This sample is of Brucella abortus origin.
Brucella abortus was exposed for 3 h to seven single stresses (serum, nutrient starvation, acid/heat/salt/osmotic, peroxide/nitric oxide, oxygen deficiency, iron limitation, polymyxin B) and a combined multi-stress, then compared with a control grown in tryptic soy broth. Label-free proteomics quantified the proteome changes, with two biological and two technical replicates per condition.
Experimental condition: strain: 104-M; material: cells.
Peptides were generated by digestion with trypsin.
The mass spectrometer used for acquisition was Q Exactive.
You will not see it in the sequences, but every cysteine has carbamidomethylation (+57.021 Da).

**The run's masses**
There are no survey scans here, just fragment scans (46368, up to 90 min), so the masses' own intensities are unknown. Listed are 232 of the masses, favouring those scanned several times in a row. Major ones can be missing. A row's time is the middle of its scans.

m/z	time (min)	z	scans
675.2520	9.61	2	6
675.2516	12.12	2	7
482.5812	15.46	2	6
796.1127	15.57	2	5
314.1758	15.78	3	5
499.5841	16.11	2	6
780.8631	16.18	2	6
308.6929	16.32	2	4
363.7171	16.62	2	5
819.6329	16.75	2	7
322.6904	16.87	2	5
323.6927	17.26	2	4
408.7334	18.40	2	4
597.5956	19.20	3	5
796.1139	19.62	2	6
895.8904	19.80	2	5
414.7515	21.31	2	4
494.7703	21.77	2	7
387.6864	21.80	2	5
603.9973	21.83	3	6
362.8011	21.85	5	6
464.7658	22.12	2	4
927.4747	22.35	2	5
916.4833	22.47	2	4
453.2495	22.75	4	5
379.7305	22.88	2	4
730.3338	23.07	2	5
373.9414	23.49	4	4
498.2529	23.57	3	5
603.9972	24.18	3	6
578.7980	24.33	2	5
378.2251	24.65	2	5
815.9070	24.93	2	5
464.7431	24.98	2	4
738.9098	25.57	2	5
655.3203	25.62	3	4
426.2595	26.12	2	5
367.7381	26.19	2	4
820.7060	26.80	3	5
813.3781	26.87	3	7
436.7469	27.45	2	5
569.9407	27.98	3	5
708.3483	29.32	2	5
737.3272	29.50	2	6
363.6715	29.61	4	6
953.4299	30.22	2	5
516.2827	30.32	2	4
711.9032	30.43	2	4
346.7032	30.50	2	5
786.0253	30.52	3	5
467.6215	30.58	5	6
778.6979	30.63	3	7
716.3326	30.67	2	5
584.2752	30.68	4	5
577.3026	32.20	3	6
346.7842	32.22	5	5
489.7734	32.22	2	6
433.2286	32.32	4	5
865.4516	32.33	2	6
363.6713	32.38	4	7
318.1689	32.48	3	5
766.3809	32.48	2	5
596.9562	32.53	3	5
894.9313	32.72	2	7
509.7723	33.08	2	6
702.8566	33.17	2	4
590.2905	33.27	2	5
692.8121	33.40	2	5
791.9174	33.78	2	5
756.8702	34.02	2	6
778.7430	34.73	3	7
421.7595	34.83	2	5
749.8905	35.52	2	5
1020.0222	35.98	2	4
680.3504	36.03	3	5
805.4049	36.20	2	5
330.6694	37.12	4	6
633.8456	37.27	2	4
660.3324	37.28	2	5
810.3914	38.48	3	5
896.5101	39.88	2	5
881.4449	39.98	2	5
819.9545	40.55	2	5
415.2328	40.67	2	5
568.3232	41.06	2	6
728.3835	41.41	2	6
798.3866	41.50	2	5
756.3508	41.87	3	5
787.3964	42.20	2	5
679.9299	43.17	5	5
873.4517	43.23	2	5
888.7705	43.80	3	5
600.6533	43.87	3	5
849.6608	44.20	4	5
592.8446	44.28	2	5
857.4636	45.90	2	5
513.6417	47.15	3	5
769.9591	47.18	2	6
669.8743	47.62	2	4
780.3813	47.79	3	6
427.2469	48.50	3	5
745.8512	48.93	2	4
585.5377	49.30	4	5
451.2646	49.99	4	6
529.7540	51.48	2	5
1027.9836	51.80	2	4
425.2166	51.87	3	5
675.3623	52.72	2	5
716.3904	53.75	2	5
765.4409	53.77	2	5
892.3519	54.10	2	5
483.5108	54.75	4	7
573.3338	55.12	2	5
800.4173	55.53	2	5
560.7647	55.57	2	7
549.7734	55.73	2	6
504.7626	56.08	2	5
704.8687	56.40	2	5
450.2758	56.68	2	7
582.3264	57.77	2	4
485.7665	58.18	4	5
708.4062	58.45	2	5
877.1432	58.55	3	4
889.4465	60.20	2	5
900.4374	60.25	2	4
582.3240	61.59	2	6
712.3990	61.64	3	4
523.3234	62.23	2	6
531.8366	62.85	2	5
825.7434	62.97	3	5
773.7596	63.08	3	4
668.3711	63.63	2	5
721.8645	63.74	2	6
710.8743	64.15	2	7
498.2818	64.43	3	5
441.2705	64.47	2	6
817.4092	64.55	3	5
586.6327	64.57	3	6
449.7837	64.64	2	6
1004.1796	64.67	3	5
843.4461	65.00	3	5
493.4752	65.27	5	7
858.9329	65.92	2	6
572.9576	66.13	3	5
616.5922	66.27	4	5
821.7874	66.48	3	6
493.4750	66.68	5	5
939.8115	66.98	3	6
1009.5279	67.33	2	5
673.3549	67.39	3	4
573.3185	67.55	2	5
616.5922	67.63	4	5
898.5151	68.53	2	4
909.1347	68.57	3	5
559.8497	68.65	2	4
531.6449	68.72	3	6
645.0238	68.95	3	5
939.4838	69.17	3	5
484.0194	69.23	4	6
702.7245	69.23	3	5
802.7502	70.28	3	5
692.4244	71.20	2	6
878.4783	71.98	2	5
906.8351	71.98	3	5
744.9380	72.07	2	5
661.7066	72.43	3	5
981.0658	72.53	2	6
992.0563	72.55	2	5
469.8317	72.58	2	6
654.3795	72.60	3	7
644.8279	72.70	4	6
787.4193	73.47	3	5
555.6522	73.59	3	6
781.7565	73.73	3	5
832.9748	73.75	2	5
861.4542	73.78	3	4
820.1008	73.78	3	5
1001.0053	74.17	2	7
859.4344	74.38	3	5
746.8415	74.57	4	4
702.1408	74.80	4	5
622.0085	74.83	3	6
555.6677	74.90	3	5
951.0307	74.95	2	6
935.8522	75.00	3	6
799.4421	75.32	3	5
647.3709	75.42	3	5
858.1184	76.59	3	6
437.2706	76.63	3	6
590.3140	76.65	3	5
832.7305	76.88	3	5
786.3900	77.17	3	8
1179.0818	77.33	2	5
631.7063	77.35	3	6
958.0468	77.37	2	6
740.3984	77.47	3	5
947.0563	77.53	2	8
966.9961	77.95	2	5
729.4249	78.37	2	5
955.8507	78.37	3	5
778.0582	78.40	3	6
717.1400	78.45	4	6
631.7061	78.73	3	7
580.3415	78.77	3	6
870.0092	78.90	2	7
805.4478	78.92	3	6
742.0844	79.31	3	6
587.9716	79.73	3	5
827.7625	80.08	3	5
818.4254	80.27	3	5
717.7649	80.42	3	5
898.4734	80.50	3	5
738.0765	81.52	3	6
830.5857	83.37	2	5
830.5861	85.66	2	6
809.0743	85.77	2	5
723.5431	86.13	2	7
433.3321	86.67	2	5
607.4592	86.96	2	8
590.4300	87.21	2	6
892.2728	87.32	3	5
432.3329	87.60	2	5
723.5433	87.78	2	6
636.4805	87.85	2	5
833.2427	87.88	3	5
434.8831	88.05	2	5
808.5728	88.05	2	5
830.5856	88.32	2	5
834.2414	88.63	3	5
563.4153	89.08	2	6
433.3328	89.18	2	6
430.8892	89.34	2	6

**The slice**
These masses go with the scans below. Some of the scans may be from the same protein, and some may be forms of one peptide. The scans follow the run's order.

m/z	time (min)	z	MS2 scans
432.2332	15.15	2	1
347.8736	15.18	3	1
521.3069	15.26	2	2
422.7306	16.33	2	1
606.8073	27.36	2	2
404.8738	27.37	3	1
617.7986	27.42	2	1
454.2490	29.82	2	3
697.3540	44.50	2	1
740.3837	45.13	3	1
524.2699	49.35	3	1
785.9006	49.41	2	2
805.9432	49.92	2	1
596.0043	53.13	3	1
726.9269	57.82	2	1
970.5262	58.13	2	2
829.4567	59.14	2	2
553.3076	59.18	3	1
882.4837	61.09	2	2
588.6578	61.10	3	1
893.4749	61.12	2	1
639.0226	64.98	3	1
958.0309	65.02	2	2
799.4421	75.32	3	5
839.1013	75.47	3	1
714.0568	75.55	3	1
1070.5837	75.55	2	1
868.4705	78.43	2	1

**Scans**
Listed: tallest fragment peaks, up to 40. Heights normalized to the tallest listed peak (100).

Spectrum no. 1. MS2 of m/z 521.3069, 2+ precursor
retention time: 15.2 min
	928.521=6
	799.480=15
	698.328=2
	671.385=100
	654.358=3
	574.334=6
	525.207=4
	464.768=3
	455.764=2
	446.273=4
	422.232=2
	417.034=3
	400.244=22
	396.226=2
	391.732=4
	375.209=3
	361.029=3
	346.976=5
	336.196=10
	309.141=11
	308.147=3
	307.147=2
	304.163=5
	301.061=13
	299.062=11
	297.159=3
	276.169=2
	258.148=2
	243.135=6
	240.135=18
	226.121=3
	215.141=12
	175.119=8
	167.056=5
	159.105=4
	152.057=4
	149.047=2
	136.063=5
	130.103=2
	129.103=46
Suggested sequence: IEKPQAVTR - 0.99
Protein: Pyruvate kinase (pyk, Q57BD3)
Assigned peaks: 175.119 y(1); 215.141 a(2); 226.121 int PQ; 240.135 int EK-H2O; 243.135 b(2); 258.148 int EK; 276.169 y(2); 297.159 int PQA; 336.196 y(6)²⁺; 391.732 y(7)-NH3²⁺; 396.226 int PQAV; 400.244 y(7)²⁺; 446.273 y(4); 455.764 y(8)-H2O²⁺; 464.768 y(8)²⁺; 574.334 y(5); 654.358 y(6)-NH3; 671.385 y(6); 799.480 y(7); 928.521 y(8)

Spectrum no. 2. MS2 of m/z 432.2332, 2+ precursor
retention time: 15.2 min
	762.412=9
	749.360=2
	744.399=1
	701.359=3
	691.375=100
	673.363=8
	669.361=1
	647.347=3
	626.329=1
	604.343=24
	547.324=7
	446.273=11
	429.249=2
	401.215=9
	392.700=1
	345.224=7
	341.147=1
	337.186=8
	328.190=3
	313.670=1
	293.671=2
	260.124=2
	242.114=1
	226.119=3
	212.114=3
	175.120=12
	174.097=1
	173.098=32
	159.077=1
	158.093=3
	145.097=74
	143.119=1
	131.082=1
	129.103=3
Suggested sequence: TASGTTGLR - 0.99
Protein: Pyruvate kinase (pyk, Q57BD3)
Assigned peaks: 131.082 int AS-CO; 145.097 a(2); 158.093 y(1)-NH3; 159.077 int AS; 175.120 y(1); 242.114 b(3)-H2O; 260.124 b(3); 293.671 y(6)-H2O²⁺; 337.186 y(7)-H2O²⁺; 345.224 y(3); 429.249 y(4)-NH3; 446.273 y(4); 547.324 y(5); 604.343 y(6); 673.363 y(7)-H2O; 691.375 y(7); 744.399 y(8)-H2O; 762.412 y(8)

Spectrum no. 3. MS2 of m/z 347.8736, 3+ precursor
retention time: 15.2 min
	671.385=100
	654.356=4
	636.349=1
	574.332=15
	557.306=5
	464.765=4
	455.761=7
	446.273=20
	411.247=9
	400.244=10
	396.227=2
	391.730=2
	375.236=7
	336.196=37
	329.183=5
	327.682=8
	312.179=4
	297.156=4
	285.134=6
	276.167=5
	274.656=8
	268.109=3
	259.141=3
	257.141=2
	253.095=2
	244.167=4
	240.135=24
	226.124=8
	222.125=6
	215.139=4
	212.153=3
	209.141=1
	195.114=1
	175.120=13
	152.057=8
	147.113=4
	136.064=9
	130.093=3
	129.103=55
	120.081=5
Same neutral mass as scan 1, at another charge and at about the same time. The peaks in common include scan 1's y(1), y(2), y(4), y(5), y(6), y(6)²⁺, y(7)²⁺ and y(8)²⁺.
Suggested sequence: IEKPQAVTR - 0.99
Protein: Pyruvate kinase (pyk, Q57BD3)
Assigned peaks: 175.120 y(1); 215.139 a(2); 259.141 y(2)-NH3; 276.167 y(2); 297.156 int PQA; 327.682 y(6)-NH3²⁺; 336.196 y(6)²⁺; 375.236 y(3); 391.730 y(7)-NH3²⁺; 396.227 int PQAV; 400.244 y(7)²⁺; 446.273 y(4); 455.761 y(8)-H2O²⁺; 464.765 y(8)²⁺; 557.306 y(5)-NH3; 574.332 y(5); 654.356 y(6)-NH3; 671.385 y(6)

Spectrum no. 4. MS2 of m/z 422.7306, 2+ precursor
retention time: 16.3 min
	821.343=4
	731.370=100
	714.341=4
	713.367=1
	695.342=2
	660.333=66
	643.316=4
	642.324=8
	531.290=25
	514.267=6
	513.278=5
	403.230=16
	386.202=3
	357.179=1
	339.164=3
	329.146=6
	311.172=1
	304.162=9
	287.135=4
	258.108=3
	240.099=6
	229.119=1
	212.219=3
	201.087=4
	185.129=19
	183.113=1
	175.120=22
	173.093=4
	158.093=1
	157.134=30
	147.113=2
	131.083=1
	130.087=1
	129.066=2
Suggested sequence: IAEQVER - 0.99
Protein: Pyruvate kinase (pyk, Q57BD3)
Assigned peaks: 157.134 a(2); 158.093 y(1)-NH3; 173.093 int AE-CO; 175.120 y(1); 185.129 b(2); 201.087 int AE; 229.119 int VE; 240.099 int EQ-H2O; 258.108 int EQ; 287.135 y(2)-NH3; 304.162 y(2); 329.146 int AEQ; 339.164 int EQV-H2O; 357.179 int EQV; 386.202 y(3)-NH3; 403.230 y(3); 513.278 y(4)-H2O; 514.267 y(4)-NH3; 531.290 y(4); 642.324 y(5)-H2O; 660.333 y(5); 713.367 y(6)-H2O; 714.341 y(6)-NH3; 731.370 y(6)

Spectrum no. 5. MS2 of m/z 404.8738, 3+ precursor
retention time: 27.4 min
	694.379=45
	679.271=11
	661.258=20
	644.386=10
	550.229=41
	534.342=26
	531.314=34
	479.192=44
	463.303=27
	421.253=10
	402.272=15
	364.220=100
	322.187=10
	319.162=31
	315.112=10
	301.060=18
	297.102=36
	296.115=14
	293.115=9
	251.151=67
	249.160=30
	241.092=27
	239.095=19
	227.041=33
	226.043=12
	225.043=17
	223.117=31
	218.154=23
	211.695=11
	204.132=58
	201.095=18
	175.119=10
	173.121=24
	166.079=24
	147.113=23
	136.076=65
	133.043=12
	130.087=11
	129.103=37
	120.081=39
Suggested sequence: LHLVAEACDGK - 0.99
Protein: Pyruvate kinase (pyk, Q57BD3)
Assigned peaks: 129.103 y(1)-H2O; 130.087 y(1)-NH3; 133.043 C(cam) immonium; 147.113 y(1); 204.132 y(2); 251.151 b(2); 319.162 y(3); 421.253 int HLVA; 463.303 b(4); 479.192 y(4); 534.342 b(5); 550.229 y(5); 661.258 y(6)-H2O; 679.271 y(6)

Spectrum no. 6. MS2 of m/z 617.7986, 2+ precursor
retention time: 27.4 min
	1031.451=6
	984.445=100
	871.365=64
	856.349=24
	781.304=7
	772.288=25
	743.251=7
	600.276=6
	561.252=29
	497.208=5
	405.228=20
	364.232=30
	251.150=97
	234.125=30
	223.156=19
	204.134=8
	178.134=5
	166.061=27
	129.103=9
Suggested sequence: LHLVAEACDGK with a sodium ion in place of a proton (+21.982 Da) (unlocalised) - 0.90
Protein: Pyruvate kinase (pyk, Q57BD3)
Assigned peaks: 129.103 y(1)-H2O; 204.134 y(2); 223.156 a(2); 251.150 b(2); 364.232 b(3); 561.252 y(10)²⁺; 772.288 y(7); 871.365 y(8); 984.445 y(9); 1031.451 b(9)

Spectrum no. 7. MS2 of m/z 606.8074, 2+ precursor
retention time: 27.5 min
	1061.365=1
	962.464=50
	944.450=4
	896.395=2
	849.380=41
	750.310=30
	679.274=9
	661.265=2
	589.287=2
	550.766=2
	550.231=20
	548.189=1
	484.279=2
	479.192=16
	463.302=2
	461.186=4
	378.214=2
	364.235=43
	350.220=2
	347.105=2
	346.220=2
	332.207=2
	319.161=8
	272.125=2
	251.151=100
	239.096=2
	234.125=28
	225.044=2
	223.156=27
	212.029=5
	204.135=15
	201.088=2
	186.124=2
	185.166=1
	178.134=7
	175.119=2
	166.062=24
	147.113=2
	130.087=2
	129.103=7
The same neutral mass as scan 5, in a different charge state and at about the same time. The peaks in common include scan 5's b(2), b(4), y(1), y(2), y(3), y(4), y(5) and y(6).
Suggested sequence: LHLVAEACDGK - 0.99
Protein: Pyruvate kinase (pyk, Q57BD3)
Assigned peaks: 129.103 y(1)-H2O; 130.087 y(1)-NH3; 147.113 y(1); 186.124 y(2)-H2O; 201.088 int AE; 204.135 y(2); 223.156 a(2); 251.151 b(2); 272.125 int AEA; 319.161 y(3); 346.220 b(3)-H2O; 347.105 int ACD; 350.220 int HLV; 364.235 b(3); 461.186 y(4)-H2O; 463.302 b(4); 479.192 y(4); 550.231 y(5); 661.265 y(6)-H2O; 679.274 y(6); 750.310 y(7); 849.380 y(8); 944.450 y(9)-H2O; 962.464 y(9)

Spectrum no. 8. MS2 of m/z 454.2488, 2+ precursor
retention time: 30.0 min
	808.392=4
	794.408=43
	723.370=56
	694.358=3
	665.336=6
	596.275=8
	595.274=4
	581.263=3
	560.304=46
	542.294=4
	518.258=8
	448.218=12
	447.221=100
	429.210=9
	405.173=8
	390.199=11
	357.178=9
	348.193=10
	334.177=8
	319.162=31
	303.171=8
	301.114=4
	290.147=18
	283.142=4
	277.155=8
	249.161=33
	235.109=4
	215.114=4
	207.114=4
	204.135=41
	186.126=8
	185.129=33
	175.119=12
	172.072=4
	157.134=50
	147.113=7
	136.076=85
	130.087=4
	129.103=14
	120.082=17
Suggested sequence: IAYIGADGK - 0.99
Protein: Pyruvate kinase (pyk, Q57BD3)
Assigned peaks: 129.103 y(1)-H2O; 130.087 y(1)-NH3; 136.076 Y immonium; 147.113 y(1); 157.134 a(2); 185.129 b(2); 186.126 y(2)-H2O; 204.135 y(2); 207.114 int AY-CO; 235.109 int AY; 249.161 int YI-CO; 277.155 int YI; 301.114 int GADG; 319.162 y(3); 334.177 int YIG; 348.193 b(3); 357.178 int IGAD; 390.199 y(4); 429.210 y(5)-H2O; 447.221 y(5); 542.294 y(6)-H2O; 560.304 y(6); 723.370 y(7); 794.408 y(8)

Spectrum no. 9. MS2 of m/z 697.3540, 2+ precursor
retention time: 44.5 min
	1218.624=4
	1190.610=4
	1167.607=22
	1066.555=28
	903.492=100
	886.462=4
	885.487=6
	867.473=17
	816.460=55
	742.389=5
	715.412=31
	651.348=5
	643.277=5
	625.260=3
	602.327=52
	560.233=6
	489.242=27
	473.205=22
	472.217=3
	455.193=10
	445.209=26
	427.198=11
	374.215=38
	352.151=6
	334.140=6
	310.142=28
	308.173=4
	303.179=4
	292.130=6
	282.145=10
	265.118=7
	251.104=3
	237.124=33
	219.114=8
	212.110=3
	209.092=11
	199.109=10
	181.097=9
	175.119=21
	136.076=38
Suggested sequence: EPTYSTIIDAQR - 0.99
Protein: Pyruvate kinase (pyk, Q57BD3)
Assigned peaks: 136.076 Y immonium; 175.119 y(1); 199.109 a(2); 209.092 b(2)-H2O; 237.124 int TY-CO; 251.104 int YS; 265.118 int TY; 303.179 y(2); 310.142 b(3)-H2O; 334.140 int TYS-H2O; 352.151 int TYS; 374.215 y(3); 472.217 y(4)-NH3; 473.205 b(4)-H2O; 489.242 y(4); 560.233 b(5)-H2O; 602.327 y(5); 715.412 y(6); 816.460 y(7); 885.487 y(8)-H2O; 886.462 y(8)-NH3; 903.492 y(8); 1066.555 y(9); 1167.607 y(10)

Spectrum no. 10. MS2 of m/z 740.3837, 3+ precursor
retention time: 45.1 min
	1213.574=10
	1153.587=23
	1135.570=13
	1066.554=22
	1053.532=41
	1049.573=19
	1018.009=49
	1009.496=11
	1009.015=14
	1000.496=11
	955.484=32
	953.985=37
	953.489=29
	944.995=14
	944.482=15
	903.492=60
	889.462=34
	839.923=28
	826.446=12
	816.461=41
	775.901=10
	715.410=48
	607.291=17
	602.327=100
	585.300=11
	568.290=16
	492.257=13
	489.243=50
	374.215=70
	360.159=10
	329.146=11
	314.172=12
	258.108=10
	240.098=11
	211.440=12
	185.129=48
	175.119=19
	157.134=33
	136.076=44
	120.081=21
Relative to scan 9, the neutral mass is about 825.44 Da heavier. The peaks in common include scan 9's y(1), y(3), y(4), y(5), y(6), y(7), y(8) and y(9).
Suggested sequence: IAEQVEREPTYSTIIDAQR - 0.99
Protein: Pyruvate kinase (pyk, Q57BD3)
Assigned peaks: 136.076 Y immonium; 157.134 a(2); 175.119 y(1); 185.129 b(2); 240.098 int EQ-H2O; 258.108 int EQ; 314.172 b(3); 329.146 int AEQ; 374.215 y(3); 489.243 y(4); 568.290 b(10)-H2O²⁺; 585.300 y(5)-NH3; 602.327 y(5); 715.410 y(6); 816.461 y(7); 826.446 b(7); 839.923 y(14)²⁺; 889.462 y(15)²⁺; 903.492 y(8); 944.482 y(16)-H2O²⁺; 953.489 y(16)²⁺; 953.985 y(16)²⁺ iso1; 955.484 b(8); 1009.496 y(17)-NH3²⁺; 1018.009 y(17)²⁺; 1053.532 y(18)²⁺; 1066.554 y(9); 1135.570 b(10)-H2O; 1153.587 b(10)

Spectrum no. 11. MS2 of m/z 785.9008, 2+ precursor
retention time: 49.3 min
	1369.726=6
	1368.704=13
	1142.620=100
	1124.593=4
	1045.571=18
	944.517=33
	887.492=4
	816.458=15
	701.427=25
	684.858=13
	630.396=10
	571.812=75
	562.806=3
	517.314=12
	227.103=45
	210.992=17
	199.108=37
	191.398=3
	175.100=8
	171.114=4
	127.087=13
Suggested sequence: AMPEPTGADAISLAAR - 0.99
Protein: Pyruvate kinase (pyk, Q57BD3)
Assigned peaks: 171.114 int PT-CO; 199.108 int PT; 227.103 int PE; 517.314 y(5); 562.806 y(12)-H2O²⁺; 571.812 y(12)²⁺; 630.396 y(6); 684.858 y(14)²⁺; 701.427 y(7); 816.458 y(8); 887.492 y(9); 944.517 y(10); 1045.571 y(11); 1124.593 y(12)-H2O; 1142.620 y(12); 1368.704 y(14)

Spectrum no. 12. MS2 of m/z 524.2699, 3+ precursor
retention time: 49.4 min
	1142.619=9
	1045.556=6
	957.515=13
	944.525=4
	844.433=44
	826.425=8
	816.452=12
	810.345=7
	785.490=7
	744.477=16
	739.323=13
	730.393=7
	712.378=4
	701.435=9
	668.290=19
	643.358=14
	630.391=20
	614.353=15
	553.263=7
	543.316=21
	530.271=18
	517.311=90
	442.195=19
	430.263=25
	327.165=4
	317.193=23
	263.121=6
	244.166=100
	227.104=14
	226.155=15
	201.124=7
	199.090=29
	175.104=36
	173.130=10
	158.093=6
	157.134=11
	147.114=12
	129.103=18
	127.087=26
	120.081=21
The same neutral mass as scan 11, at another charge and at about the same time. Recurring here: that scan's y(5), y(6), y(7), y(8), y(10), y(11) and y(12).
Suggested sequence: AMPEPTGADAISLAAR - 0.99
Protein: Pyruvate kinase (pyk, Q57BD3)
Assigned peaks: 158.093 y(1)-NH3; 317.193 y(3); 327.165 int PTGA; 442.195 int PTGAD; 517.311 y(5); 553.263 int PEPTGA; 630.391 y(6); 701.435 y(7); 816.452 y(8); 944.525 y(10); 1045.556 y(11); 1142.619 y(12)

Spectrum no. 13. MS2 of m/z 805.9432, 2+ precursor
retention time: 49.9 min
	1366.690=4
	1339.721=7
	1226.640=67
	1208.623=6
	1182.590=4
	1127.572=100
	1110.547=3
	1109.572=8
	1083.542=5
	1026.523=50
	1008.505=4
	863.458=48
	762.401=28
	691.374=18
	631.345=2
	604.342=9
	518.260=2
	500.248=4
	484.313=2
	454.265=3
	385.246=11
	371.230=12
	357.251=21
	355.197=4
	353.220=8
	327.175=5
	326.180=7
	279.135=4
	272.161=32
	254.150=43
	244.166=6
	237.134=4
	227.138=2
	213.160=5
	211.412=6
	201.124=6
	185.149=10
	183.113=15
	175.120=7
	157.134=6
Against scan 2, the neutral mass is about 747.42 Da heavier. Shared peaks include that scan's y(1), y(6) and y(7).
Suggested sequence: LSAIVTYTASGTTGLR - 0.99
Protein: Pyruvate kinase (pyk, Q57BD3)
Assigned peaks: 175.120 y(1); 183.113 b(2)-H2O; 201.124 b(2); 213.160 int IV; 244.166 a(3); 254.150 b(3)-H2O; 272.161 b(3); 357.251 a(4); 371.230 int SAIV; 385.246 b(4); 484.313 b(5); 604.342 y(6); 691.374 y(7); 863.458 y(9); 1008.505 y(10)-H2O; 1026.523 y(10); 1110.547 y(11)-NH3; 1127.572 y(11); 1208.623 y(12)-H2O; 1226.640 y(12); 1339.721 y(13)

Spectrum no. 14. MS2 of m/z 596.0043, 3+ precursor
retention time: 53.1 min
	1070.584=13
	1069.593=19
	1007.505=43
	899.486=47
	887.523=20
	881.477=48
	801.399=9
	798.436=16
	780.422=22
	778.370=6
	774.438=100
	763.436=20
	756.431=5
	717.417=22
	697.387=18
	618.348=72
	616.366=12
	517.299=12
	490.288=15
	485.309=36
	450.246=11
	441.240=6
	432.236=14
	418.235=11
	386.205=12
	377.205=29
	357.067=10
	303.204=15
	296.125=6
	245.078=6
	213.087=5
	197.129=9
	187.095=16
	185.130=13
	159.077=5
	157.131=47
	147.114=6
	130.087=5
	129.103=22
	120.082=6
Suggested sequence: KGVSLPDTTLGVGALTEK - 0.99
Protein: Pyruvate kinase (pyk, Q57BD3)
Assigned peaks: 129.103 y(1)-H2O; 130.087 y(1)-NH3; 147.114 y(1); 213.087 int PD; 377.205 y(3); 441.240 b(9)-H2O²⁺; 450.246 b(9)²⁺; 485.309 b(5); 490.288 y(4); 618.348 y(6); 697.387 b(7); 717.417 y(7); 756.431 y(8)-H2O; 774.438 y(8); 780.422 b(8)-H2O; 798.436 b(8); 881.477 b(9)-H2O; 887.523 y(9); 899.486 b(9); 1069.593 b(11)
Probable co-eluting peptide: ALDEFVVDGVK [z=2] - 185.130 b(2); 303.204 y(3); 517.299 y(5); 616.366 y(6); 763.436 y(7); 1007.505 y(9)

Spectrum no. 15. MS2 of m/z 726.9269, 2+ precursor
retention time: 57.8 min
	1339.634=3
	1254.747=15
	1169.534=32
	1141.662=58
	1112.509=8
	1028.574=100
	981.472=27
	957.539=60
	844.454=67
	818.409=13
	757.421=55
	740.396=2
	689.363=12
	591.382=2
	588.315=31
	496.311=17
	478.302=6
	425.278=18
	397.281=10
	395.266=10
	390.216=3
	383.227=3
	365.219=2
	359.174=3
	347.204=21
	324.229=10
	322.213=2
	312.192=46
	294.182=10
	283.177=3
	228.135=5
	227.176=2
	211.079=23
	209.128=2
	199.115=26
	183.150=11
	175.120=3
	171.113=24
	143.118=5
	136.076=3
Suggested sequence: TPIIALSPVVDTAR - 0.99
Protein: Pyruvate kinase (pyk, Q57BD3)
Assigned peaks: 171.113 a(2); 175.120 y(1); 227.176 int II; 294.182 b(3)-H2O; 312.192 b(3); 324.229 int PII; 347.204 y(3); 383.227 int SPVV; 395.266 int PIIA; 397.281 a(4); 425.278 b(4); 478.302 b(5)-H2O; 496.311 b(5); 591.382 b(6)-H2O; 740.396 y(7)-NH3; 757.421 y(7); 844.454 y(8); 957.539 y(9); 1028.574 y(10); 1141.662 y(11); 1254.747 y(12)
Probable co-eluting peptide: LGIGMYETPTGWK [z=2] - 390.216 y(3); 588.315 y(5); 689.363 y(6); 818.409 y(7); 981.472 y(8); 1112.509 y(9); 1169.534 y(10); 1339.634 y(12)

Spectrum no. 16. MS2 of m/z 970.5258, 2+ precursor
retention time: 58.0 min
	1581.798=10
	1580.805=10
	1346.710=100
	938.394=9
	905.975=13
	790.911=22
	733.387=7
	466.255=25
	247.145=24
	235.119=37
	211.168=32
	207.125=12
Suggested sequence: VFLPHPEILEAVEPGHR - 0.90
Protein: Pyruvate kinase (pyk, Q57BD3)
Assigned peaks: 207.125 int PH-CO; 235.119 int PH; 247.145 b(2); 466.255 y(4); 733.387 y(13)-H2O²⁺; 790.911 y(14)²⁺; 1346.710 y(12); 1580.805 y(14); 1581.798 y(14) iso1

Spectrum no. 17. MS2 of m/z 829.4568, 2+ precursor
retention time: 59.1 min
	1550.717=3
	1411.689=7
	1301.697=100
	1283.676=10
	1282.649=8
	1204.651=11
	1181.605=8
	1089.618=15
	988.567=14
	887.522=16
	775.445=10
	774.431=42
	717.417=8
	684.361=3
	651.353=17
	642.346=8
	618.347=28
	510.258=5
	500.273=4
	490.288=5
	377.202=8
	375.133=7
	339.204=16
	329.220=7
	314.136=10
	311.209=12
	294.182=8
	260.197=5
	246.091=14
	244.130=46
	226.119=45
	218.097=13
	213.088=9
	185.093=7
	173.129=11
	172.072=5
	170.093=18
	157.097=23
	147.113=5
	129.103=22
Against scan 14, this peptide measures about 128.09 Da lighter. The peaks in common include scan 14's y(1), y(3), y(4), y(6), y(7), y(8) and y(9).
Suggested sequence: GVSLPDTTLGVGALTEK - 0.99
Protein: Pyruvate kinase (pyk, Q57BD3)
Assigned peaks: 129.103 a(2); 147.113 y(1); 157.097 b(2); 185.093 int PD-CO; 213.088 int PD; 226.119 b(3)-H2O; 244.130 b(3); 314.136 int PDT; 339.204 b(4)-H2O; 377.202 y(3); 490.288 y(4); 618.347 y(6); 642.346 y(13)-H2O²⁺; 651.353 y(13)²⁺; 717.417 y(7); 774.431 y(8); 887.522 y(9); 988.567 y(10); 1089.618 y(11); 1204.651 y(12); 1283.676 y(13)-H2O; 1301.697 y(13)

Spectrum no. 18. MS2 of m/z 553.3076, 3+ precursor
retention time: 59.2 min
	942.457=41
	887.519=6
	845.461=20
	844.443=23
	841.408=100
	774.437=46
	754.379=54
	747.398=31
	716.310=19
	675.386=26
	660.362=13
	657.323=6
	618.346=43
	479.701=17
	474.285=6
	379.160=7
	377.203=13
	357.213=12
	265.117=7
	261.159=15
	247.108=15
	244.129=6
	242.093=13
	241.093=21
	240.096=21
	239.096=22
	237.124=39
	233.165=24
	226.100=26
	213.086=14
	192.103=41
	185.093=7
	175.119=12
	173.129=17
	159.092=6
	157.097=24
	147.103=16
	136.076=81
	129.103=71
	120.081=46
Same neutral mass as scan 17, at another charge and at about the same time. Recurring here: that scan's b(2), b(3), y(3), y(6), y(8) and y(9).
Suggested sequence: GVSLPDTTLGVGALTEK - 0.90
Protein: Pyruvate kinase (pyk, Q57BD3)
Assigned peaks: 129.103 a(2); 157.097 b(2); 244.129 b(3); 357.213 b(4); 377.203 y(3); 618.346 y(6); 774.437 y(8); 887.519 y(9)

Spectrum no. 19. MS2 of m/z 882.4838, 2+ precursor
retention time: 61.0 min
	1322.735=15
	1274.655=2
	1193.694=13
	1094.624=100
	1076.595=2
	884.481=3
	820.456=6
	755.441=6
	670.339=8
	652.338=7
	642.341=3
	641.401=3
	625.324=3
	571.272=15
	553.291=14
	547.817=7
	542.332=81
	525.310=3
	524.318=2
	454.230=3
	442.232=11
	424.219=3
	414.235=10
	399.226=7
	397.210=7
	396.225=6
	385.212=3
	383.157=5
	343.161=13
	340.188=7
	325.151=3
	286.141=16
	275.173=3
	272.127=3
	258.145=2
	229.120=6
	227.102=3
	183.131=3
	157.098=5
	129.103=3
Suggested sequence: GDLGVEVPLENVPGIQK - 0.99
Protein: Pyruvate kinase (pyk, Q57BD3)
Assigned peaks: 129.103 y(1)-H2O; 157.098 int GV; 229.120 int DL; 258.145 a(3); 275.173 y(2); 286.141 b(3); 325.151 b(4)-H2O; 340.188 int PLE; 343.161 b(4); 385.212 int DLGV; 396.225 int PGIQ; 399.226 int LGVE; 414.235 a(5); 424.219 b(5)-H2O; 442.232 b(5); 454.230 int PLEN; 525.310 y(5)-NH3; 542.332 y(5); 547.817 y(10)²⁺; 571.272 b(6); 641.401 y(6); 652.338 b(7)-H2O; 670.339 b(7); 755.441 y(7); 884.481 y(8); 1094.624 y(10); 1193.694 y(11); 1322.735 y(12)

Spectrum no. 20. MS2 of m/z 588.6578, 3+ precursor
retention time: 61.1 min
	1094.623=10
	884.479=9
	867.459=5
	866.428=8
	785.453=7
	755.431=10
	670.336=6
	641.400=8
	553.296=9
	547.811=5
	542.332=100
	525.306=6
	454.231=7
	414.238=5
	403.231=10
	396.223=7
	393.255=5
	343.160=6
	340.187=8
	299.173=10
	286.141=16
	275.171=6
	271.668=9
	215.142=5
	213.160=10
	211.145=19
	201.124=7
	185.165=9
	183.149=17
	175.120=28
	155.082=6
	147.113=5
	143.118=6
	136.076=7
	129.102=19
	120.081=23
The same neutral mass as scan 19, at another charge and at about the same time. The peaks in common include that scan's b(7), y(2), y(5), y(6), y(7), y(8), y(10) and y(10)²⁺.
Suggested sequence: GDLGVEVPLENVPGIQK - 0.99
Protein: Pyruvate kinase (pyk, Q57BD3)
Assigned peaks: 129.102 y(1)-H2O; 147.113 y(1); 155.082 int PG; 183.149 int PL-CO; 211.145 int PL; 271.668 y(5)²⁺; 275.171 y(2); 286.141 b(3); 299.173 int GIQ; 340.187 int PLE; 343.160 b(4); 396.223 int PGIQ; 454.231 int PLEN; 525.306 y(5)-NH3; 542.332 y(5); 547.811 y(10)²⁺; 553.296 int PLENV; 641.400 y(6); 670.336 b(7); 755.431 y(7); 867.459 y(8)-NH3; 884.479 y(8); 1094.623 y(10)

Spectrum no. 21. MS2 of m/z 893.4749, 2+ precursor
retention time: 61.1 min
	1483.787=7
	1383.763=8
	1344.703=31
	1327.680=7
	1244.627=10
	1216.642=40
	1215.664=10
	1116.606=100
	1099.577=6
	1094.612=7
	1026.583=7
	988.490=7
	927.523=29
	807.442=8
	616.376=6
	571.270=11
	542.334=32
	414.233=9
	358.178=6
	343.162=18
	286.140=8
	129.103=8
Suggested sequence: GDLGVEVPLENVPGIQK with a sodium ion in place of a proton (+21.982 Da) (unlocalised) - 0.40
Protein: Pyruvate kinase (pyk, Q57BD3), if the peptide is right
Assigned peaks: 129.103 y(1)-H2O; 286.140 b(3); 343.162 b(4); 542.334 y(5); 571.270 b(6); 807.442 y(15)²⁺; 1099.577 y(10)-NH3; 1116.606 y(10); 1215.664 y(11); 1244.627 b(12); 1327.680 y(12)-NH3; 1344.703 y(12); 1483.787 y(14)-NH3

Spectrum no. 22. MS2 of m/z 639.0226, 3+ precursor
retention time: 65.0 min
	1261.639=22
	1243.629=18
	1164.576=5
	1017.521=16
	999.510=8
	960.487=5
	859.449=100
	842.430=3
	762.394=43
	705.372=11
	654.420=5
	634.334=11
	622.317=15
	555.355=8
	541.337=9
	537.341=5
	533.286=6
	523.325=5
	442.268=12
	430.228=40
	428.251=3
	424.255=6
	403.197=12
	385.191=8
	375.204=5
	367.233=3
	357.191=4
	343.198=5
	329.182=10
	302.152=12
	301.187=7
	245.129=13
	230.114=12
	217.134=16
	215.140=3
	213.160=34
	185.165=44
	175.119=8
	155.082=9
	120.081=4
Suggested sequence: VIITAGVPFGTPGATNMLR - 0.99
Protein: Pyruvate kinase (pyk, Q57BD3)
Assigned peaks: 120.081 F immonium; 155.082 int PG; 175.119 y(1); 185.165 a(2); 213.160 b(2); 215.140 int IT; 217.134 int PF-CO; 230.114 int TAG; 245.129 int PF; 302.152 int PFG; 329.182 int TAGV; 343.198 int ITAG; 403.197 int PFGT; 430.228 y(8)²⁺; 533.286 y(4); 537.341 b(6)-H2O; 555.355 b(6); 622.317 y(12)-H2O²⁺; 634.334 y(5); 654.420 b(7); 705.372 y(6); 762.394 y(7); 859.449 y(8); 960.487 y(9); 999.510 y(10)-H2O; 1017.521 y(10); 1164.576 y(11); 1243.629 y(12)-H2O; 1261.639 y(12)

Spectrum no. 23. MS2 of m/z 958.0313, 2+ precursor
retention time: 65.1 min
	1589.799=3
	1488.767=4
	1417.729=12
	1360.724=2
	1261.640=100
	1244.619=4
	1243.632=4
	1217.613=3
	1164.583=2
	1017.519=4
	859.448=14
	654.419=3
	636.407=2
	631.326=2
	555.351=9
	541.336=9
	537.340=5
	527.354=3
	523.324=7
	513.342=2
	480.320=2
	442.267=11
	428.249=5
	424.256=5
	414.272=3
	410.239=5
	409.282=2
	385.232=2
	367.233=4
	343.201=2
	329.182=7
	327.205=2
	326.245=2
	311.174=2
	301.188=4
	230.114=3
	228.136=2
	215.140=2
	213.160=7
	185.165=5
Same neutral mass as scan 22, at another charge and at about the same time. Recurring here: scan 22's b(2), b(6), b(7), y(8), y(10), y(11) and y(12).
Suggested sequence: VIITAGVPFGTPGATNMLR - 0.99
Protein: Pyruvate kinase (pyk, Q57BD3)
Assigned peaks: 185.165 a(2); 213.160 b(2); 215.140 int IT; 228.136 int AGV; 230.114 int TAG; 326.245 b(3); 329.182 int TAGV; 343.201 int ITAG; 409.282 b(4)-H2O; 480.320 b(5)-H2O; 527.354 a(6); 537.340 b(6)-H2O; 555.351 b(6); 631.326 y(12)²⁺; 636.407 b(7)-H2O; 654.419 b(7); 859.448 y(8); 1017.519 y(10); 1164.583 y(11); 1243.632 y(12)-H2O; 1244.619 y(12)-NH3; 1261.640 y(12); 1417.729 y(14); 1488.767 y(15); 1589.799 y(16)

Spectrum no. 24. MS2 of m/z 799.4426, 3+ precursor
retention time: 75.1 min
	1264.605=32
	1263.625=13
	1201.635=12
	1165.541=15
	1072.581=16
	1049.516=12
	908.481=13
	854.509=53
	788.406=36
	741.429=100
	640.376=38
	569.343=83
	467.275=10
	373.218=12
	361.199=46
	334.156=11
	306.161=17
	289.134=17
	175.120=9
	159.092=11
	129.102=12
Suggested sequence: AGKPVVVATQMLESMITAPVPTR - 0.90
Protein: Pyruvate kinase (pyk, Q57BD3)
Assigned peaks: 175.120 y(1); 373.218 y(3); 467.275 b(10)-H2O²⁺; 569.343 y(5); 640.376 y(6); 741.429 y(7); 854.509 y(8); 1072.581 y(10); 1201.635 y(11)

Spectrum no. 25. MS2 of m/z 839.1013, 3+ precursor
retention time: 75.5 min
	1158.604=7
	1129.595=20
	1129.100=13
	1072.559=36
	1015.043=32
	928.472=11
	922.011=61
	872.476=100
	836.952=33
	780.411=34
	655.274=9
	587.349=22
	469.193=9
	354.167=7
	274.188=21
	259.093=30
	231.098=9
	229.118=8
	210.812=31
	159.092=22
Suggested sequence: EEIDWVALSFIQRPEDLAEVR - 0.99
Protein: Pyruvate kinase (pyk, Q57BD3)
Assigned peaks: 159.092 W immonium; 229.118 int ID; 231.098 a(2); 259.093 b(2); 274.188 y(2); 354.167 b(3)-H2O; 469.193 b(4)-H2O; 587.349 y(5); 655.274 b(5)-H2O; 780.411 y(13)²⁺; 836.952 y(14)²⁺; 872.476 y(15)²⁺; 922.011 y(16)²⁺; 928.472 y(8); 1015.043 y(17)²⁺; 1072.559 y(18)²⁺; 1129.100 y(19)²⁺; 1129.595 y(19)²⁺ iso1

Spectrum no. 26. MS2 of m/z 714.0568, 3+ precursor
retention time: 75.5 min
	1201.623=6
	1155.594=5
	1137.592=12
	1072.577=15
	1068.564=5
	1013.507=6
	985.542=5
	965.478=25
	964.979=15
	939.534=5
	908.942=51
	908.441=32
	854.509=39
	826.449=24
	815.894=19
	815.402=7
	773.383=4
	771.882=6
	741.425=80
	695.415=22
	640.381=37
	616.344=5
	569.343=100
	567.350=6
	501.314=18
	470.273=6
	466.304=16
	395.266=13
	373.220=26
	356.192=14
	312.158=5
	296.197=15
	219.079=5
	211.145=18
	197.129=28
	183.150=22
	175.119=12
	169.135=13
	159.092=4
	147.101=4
Compared with scan 24, this peptide measures about 256.16 Da lighter. Recurring here: scan 24's y(1), y(3), y(5), y(6), y(7), y(8), y(10) and y(11).
Suggested sequence: PVVVATQMLESMITAPVPTR - 0.99
Protein: Pyruvate kinase (pyk, Q57BD3)
Assigned peaks: 169.135 a(2); 175.119 y(1); 197.129 b(2); 219.079 int SM; 296.197 b(3); 356.192 y(3)-NH3; 373.220 y(3); 395.266 b(4); 466.304 b(5); 567.350 b(6); 569.343 y(5); 640.381 y(6); 695.415 b(7); 741.425 y(7); 826.449 b(8); 854.509 y(8); 939.534 b(9); 985.542 y(9); 1068.564 b(10); 1072.577 y(10); 1137.592 b(11)-H2O; 1155.594 b(11); 1201.623 y(11)

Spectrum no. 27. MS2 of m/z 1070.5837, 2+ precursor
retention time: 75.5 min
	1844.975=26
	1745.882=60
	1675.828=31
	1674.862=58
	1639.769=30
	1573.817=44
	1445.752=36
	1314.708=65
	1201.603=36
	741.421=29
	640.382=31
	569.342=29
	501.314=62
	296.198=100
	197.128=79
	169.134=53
Same neutral mass as scan 26, in a different charge state and at about the same time. Shared peaks include that scan's b(2), b(3), y(5), y(6) and y(7).
Suggested sequence: PVVVATQMLESMITAPVPTR - 0.99
Protein: Pyruvate kinase (pyk, Q57BD3)
Assigned peaks: 169.134 a(2); 197.128 b(2); 296.198 b(3); 569.342 y(5); 640.382 y(6); 741.421 y(7); 1314.708 y(12); 1445.752 y(13); 1573.817 y(14); 1674.862 y(15); 1745.882 y(16); 1844.975 y(17)

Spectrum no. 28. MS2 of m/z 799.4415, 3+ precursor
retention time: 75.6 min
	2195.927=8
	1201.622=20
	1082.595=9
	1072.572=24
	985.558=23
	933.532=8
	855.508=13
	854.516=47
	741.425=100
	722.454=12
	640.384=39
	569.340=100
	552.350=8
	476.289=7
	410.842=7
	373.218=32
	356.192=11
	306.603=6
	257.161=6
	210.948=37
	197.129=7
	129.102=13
Same precursor as scan 24. Shared peaks include scan 24's y(3), y(5), y(6), y(7), y(8), y(10) and y(11).
Suggested sequence: AGKPVVVATQMLESMITAPVPTR - 0.99
Protein: Pyruvate kinase (pyk, Q57BD3)
Assigned peaks: 197.129 int PV; 257.161 b(3); 356.192 y(3)-NH3; 373.218 y(3); 476.289 b(10)²⁺; 552.350 b(6); 569.340 y(5); 640.384 y(6); 722.454 b(8); 741.425 y(7); 854.516 y(8); 985.558 y(9); 1072.572 y(10); 1082.595 b(11); 1201.622 y(11)

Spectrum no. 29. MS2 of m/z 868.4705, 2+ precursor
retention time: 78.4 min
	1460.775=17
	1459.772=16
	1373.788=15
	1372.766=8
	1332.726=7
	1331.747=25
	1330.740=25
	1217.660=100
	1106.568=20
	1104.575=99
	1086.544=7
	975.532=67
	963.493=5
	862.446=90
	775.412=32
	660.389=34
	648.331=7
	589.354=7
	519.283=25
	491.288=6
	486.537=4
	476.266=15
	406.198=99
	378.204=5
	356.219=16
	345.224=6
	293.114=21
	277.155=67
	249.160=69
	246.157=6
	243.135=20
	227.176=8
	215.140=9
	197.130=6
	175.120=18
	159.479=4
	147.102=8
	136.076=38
Suggested sequence: LYEIIELSDALMVAR - 0.99
Protein: Pyruvate kinase (pyk, Q57BD3)
Assigned peaks: 136.076 Y immonium; 175.120 y(1); 215.140 int EI-CO; 227.176 int II; 243.135 int EI; 246.157 y(2); 249.160 a(2); 277.155 b(2); 293.114 int YE; 345.224 y(3); 356.219 int EII; 378.204 a(3); 406.198 b(3); 476.266 y(4); 491.288 a(4); 519.283 b(4); 589.354 y(5); 660.389 y(6); 775.412 y(7); 862.446 y(8); 975.532 y(9); 1104.575 y(10); 1217.660 y(11); 1330.740 y(12); 1331.747 y(12) iso1

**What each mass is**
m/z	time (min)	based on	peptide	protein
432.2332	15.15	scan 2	TASGTTGLR	pyk
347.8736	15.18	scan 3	IEKPQAVTR	pyk
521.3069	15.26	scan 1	IEKPQAVTR	pyk
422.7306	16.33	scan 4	IAEQVER	pyk
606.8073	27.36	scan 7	LHLVAEACDGK	pyk
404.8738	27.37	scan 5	LHLVAEACDGK	pyk
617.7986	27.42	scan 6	LHLVAEACDGK, carrying a sodium ion in place of a proton (+21.982 Da) at an undetermined site	pyk
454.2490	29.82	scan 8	IAYIGADGK	pyk
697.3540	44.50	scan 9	EPTYSTIIDAQR	pyk
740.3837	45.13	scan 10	IAEQVEREPTYSTIIDAQR	pyk
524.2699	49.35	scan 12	AMPEPTGADAISLAAR	pyk
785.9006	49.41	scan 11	AMPEPTGADAISLAAR	pyk
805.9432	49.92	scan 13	LSAIVTYTASGTTGLR	pyk
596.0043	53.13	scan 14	KGVSLPDTTLGVGALTEK	pyk
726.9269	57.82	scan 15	TPIIALSPVVDTAR	pyk
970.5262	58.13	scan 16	VFLPHPEILEAVEPGHR	pyk
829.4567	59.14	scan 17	GVSLPDTTLGVGALTEK	pyk
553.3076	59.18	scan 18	GVSLPDTTLGVGALTEK	pyk
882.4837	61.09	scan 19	GDLGVEVPLENVPGIQK	pyk
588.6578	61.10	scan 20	GDLGVEVPLENVPGIQK	pyk
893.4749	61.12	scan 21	GDLGVEVPLENVPGIQK, carrying a sodium ion in place of a proton (+21.982 Da) at an undetermined site (only a guess)	pyk, if the peptide is right
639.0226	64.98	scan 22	VIITAGVPFGTPGATNMLR	pyk
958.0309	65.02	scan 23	VIITAGVPFGTPGATNMLR	pyk
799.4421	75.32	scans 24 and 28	AGKPVVVATQMLESMITAPVPTR	pyk
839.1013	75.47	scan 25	EEIDWVALSFIQRPEDLAEVR	pyk
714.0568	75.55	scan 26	PVVVATQMLESMITAPVPTR	pyk
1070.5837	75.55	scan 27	PVVVATQMLESMITAPVPTR	pyk
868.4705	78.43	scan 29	LYEIIELSDALMVAR	pyk

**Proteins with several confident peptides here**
- Scans 1, 2, 3, 4, 5, 6, 7, 8, 9, 10, 11, 12, 13, 14, 15, 16, 17, 18, 19, 20, 22, 23, 24, 25, 26, 27, 28 and 29: 19 peptides of Pyruvate kinase (pyk, Q57BD3). These scans cover residues 107-123, 131-141, 157-174, 185-205, 218-258, 267-289, 328-362, 370-385, 393-406 and 448-475 of its 478 residues. Scan 21 may belong here too.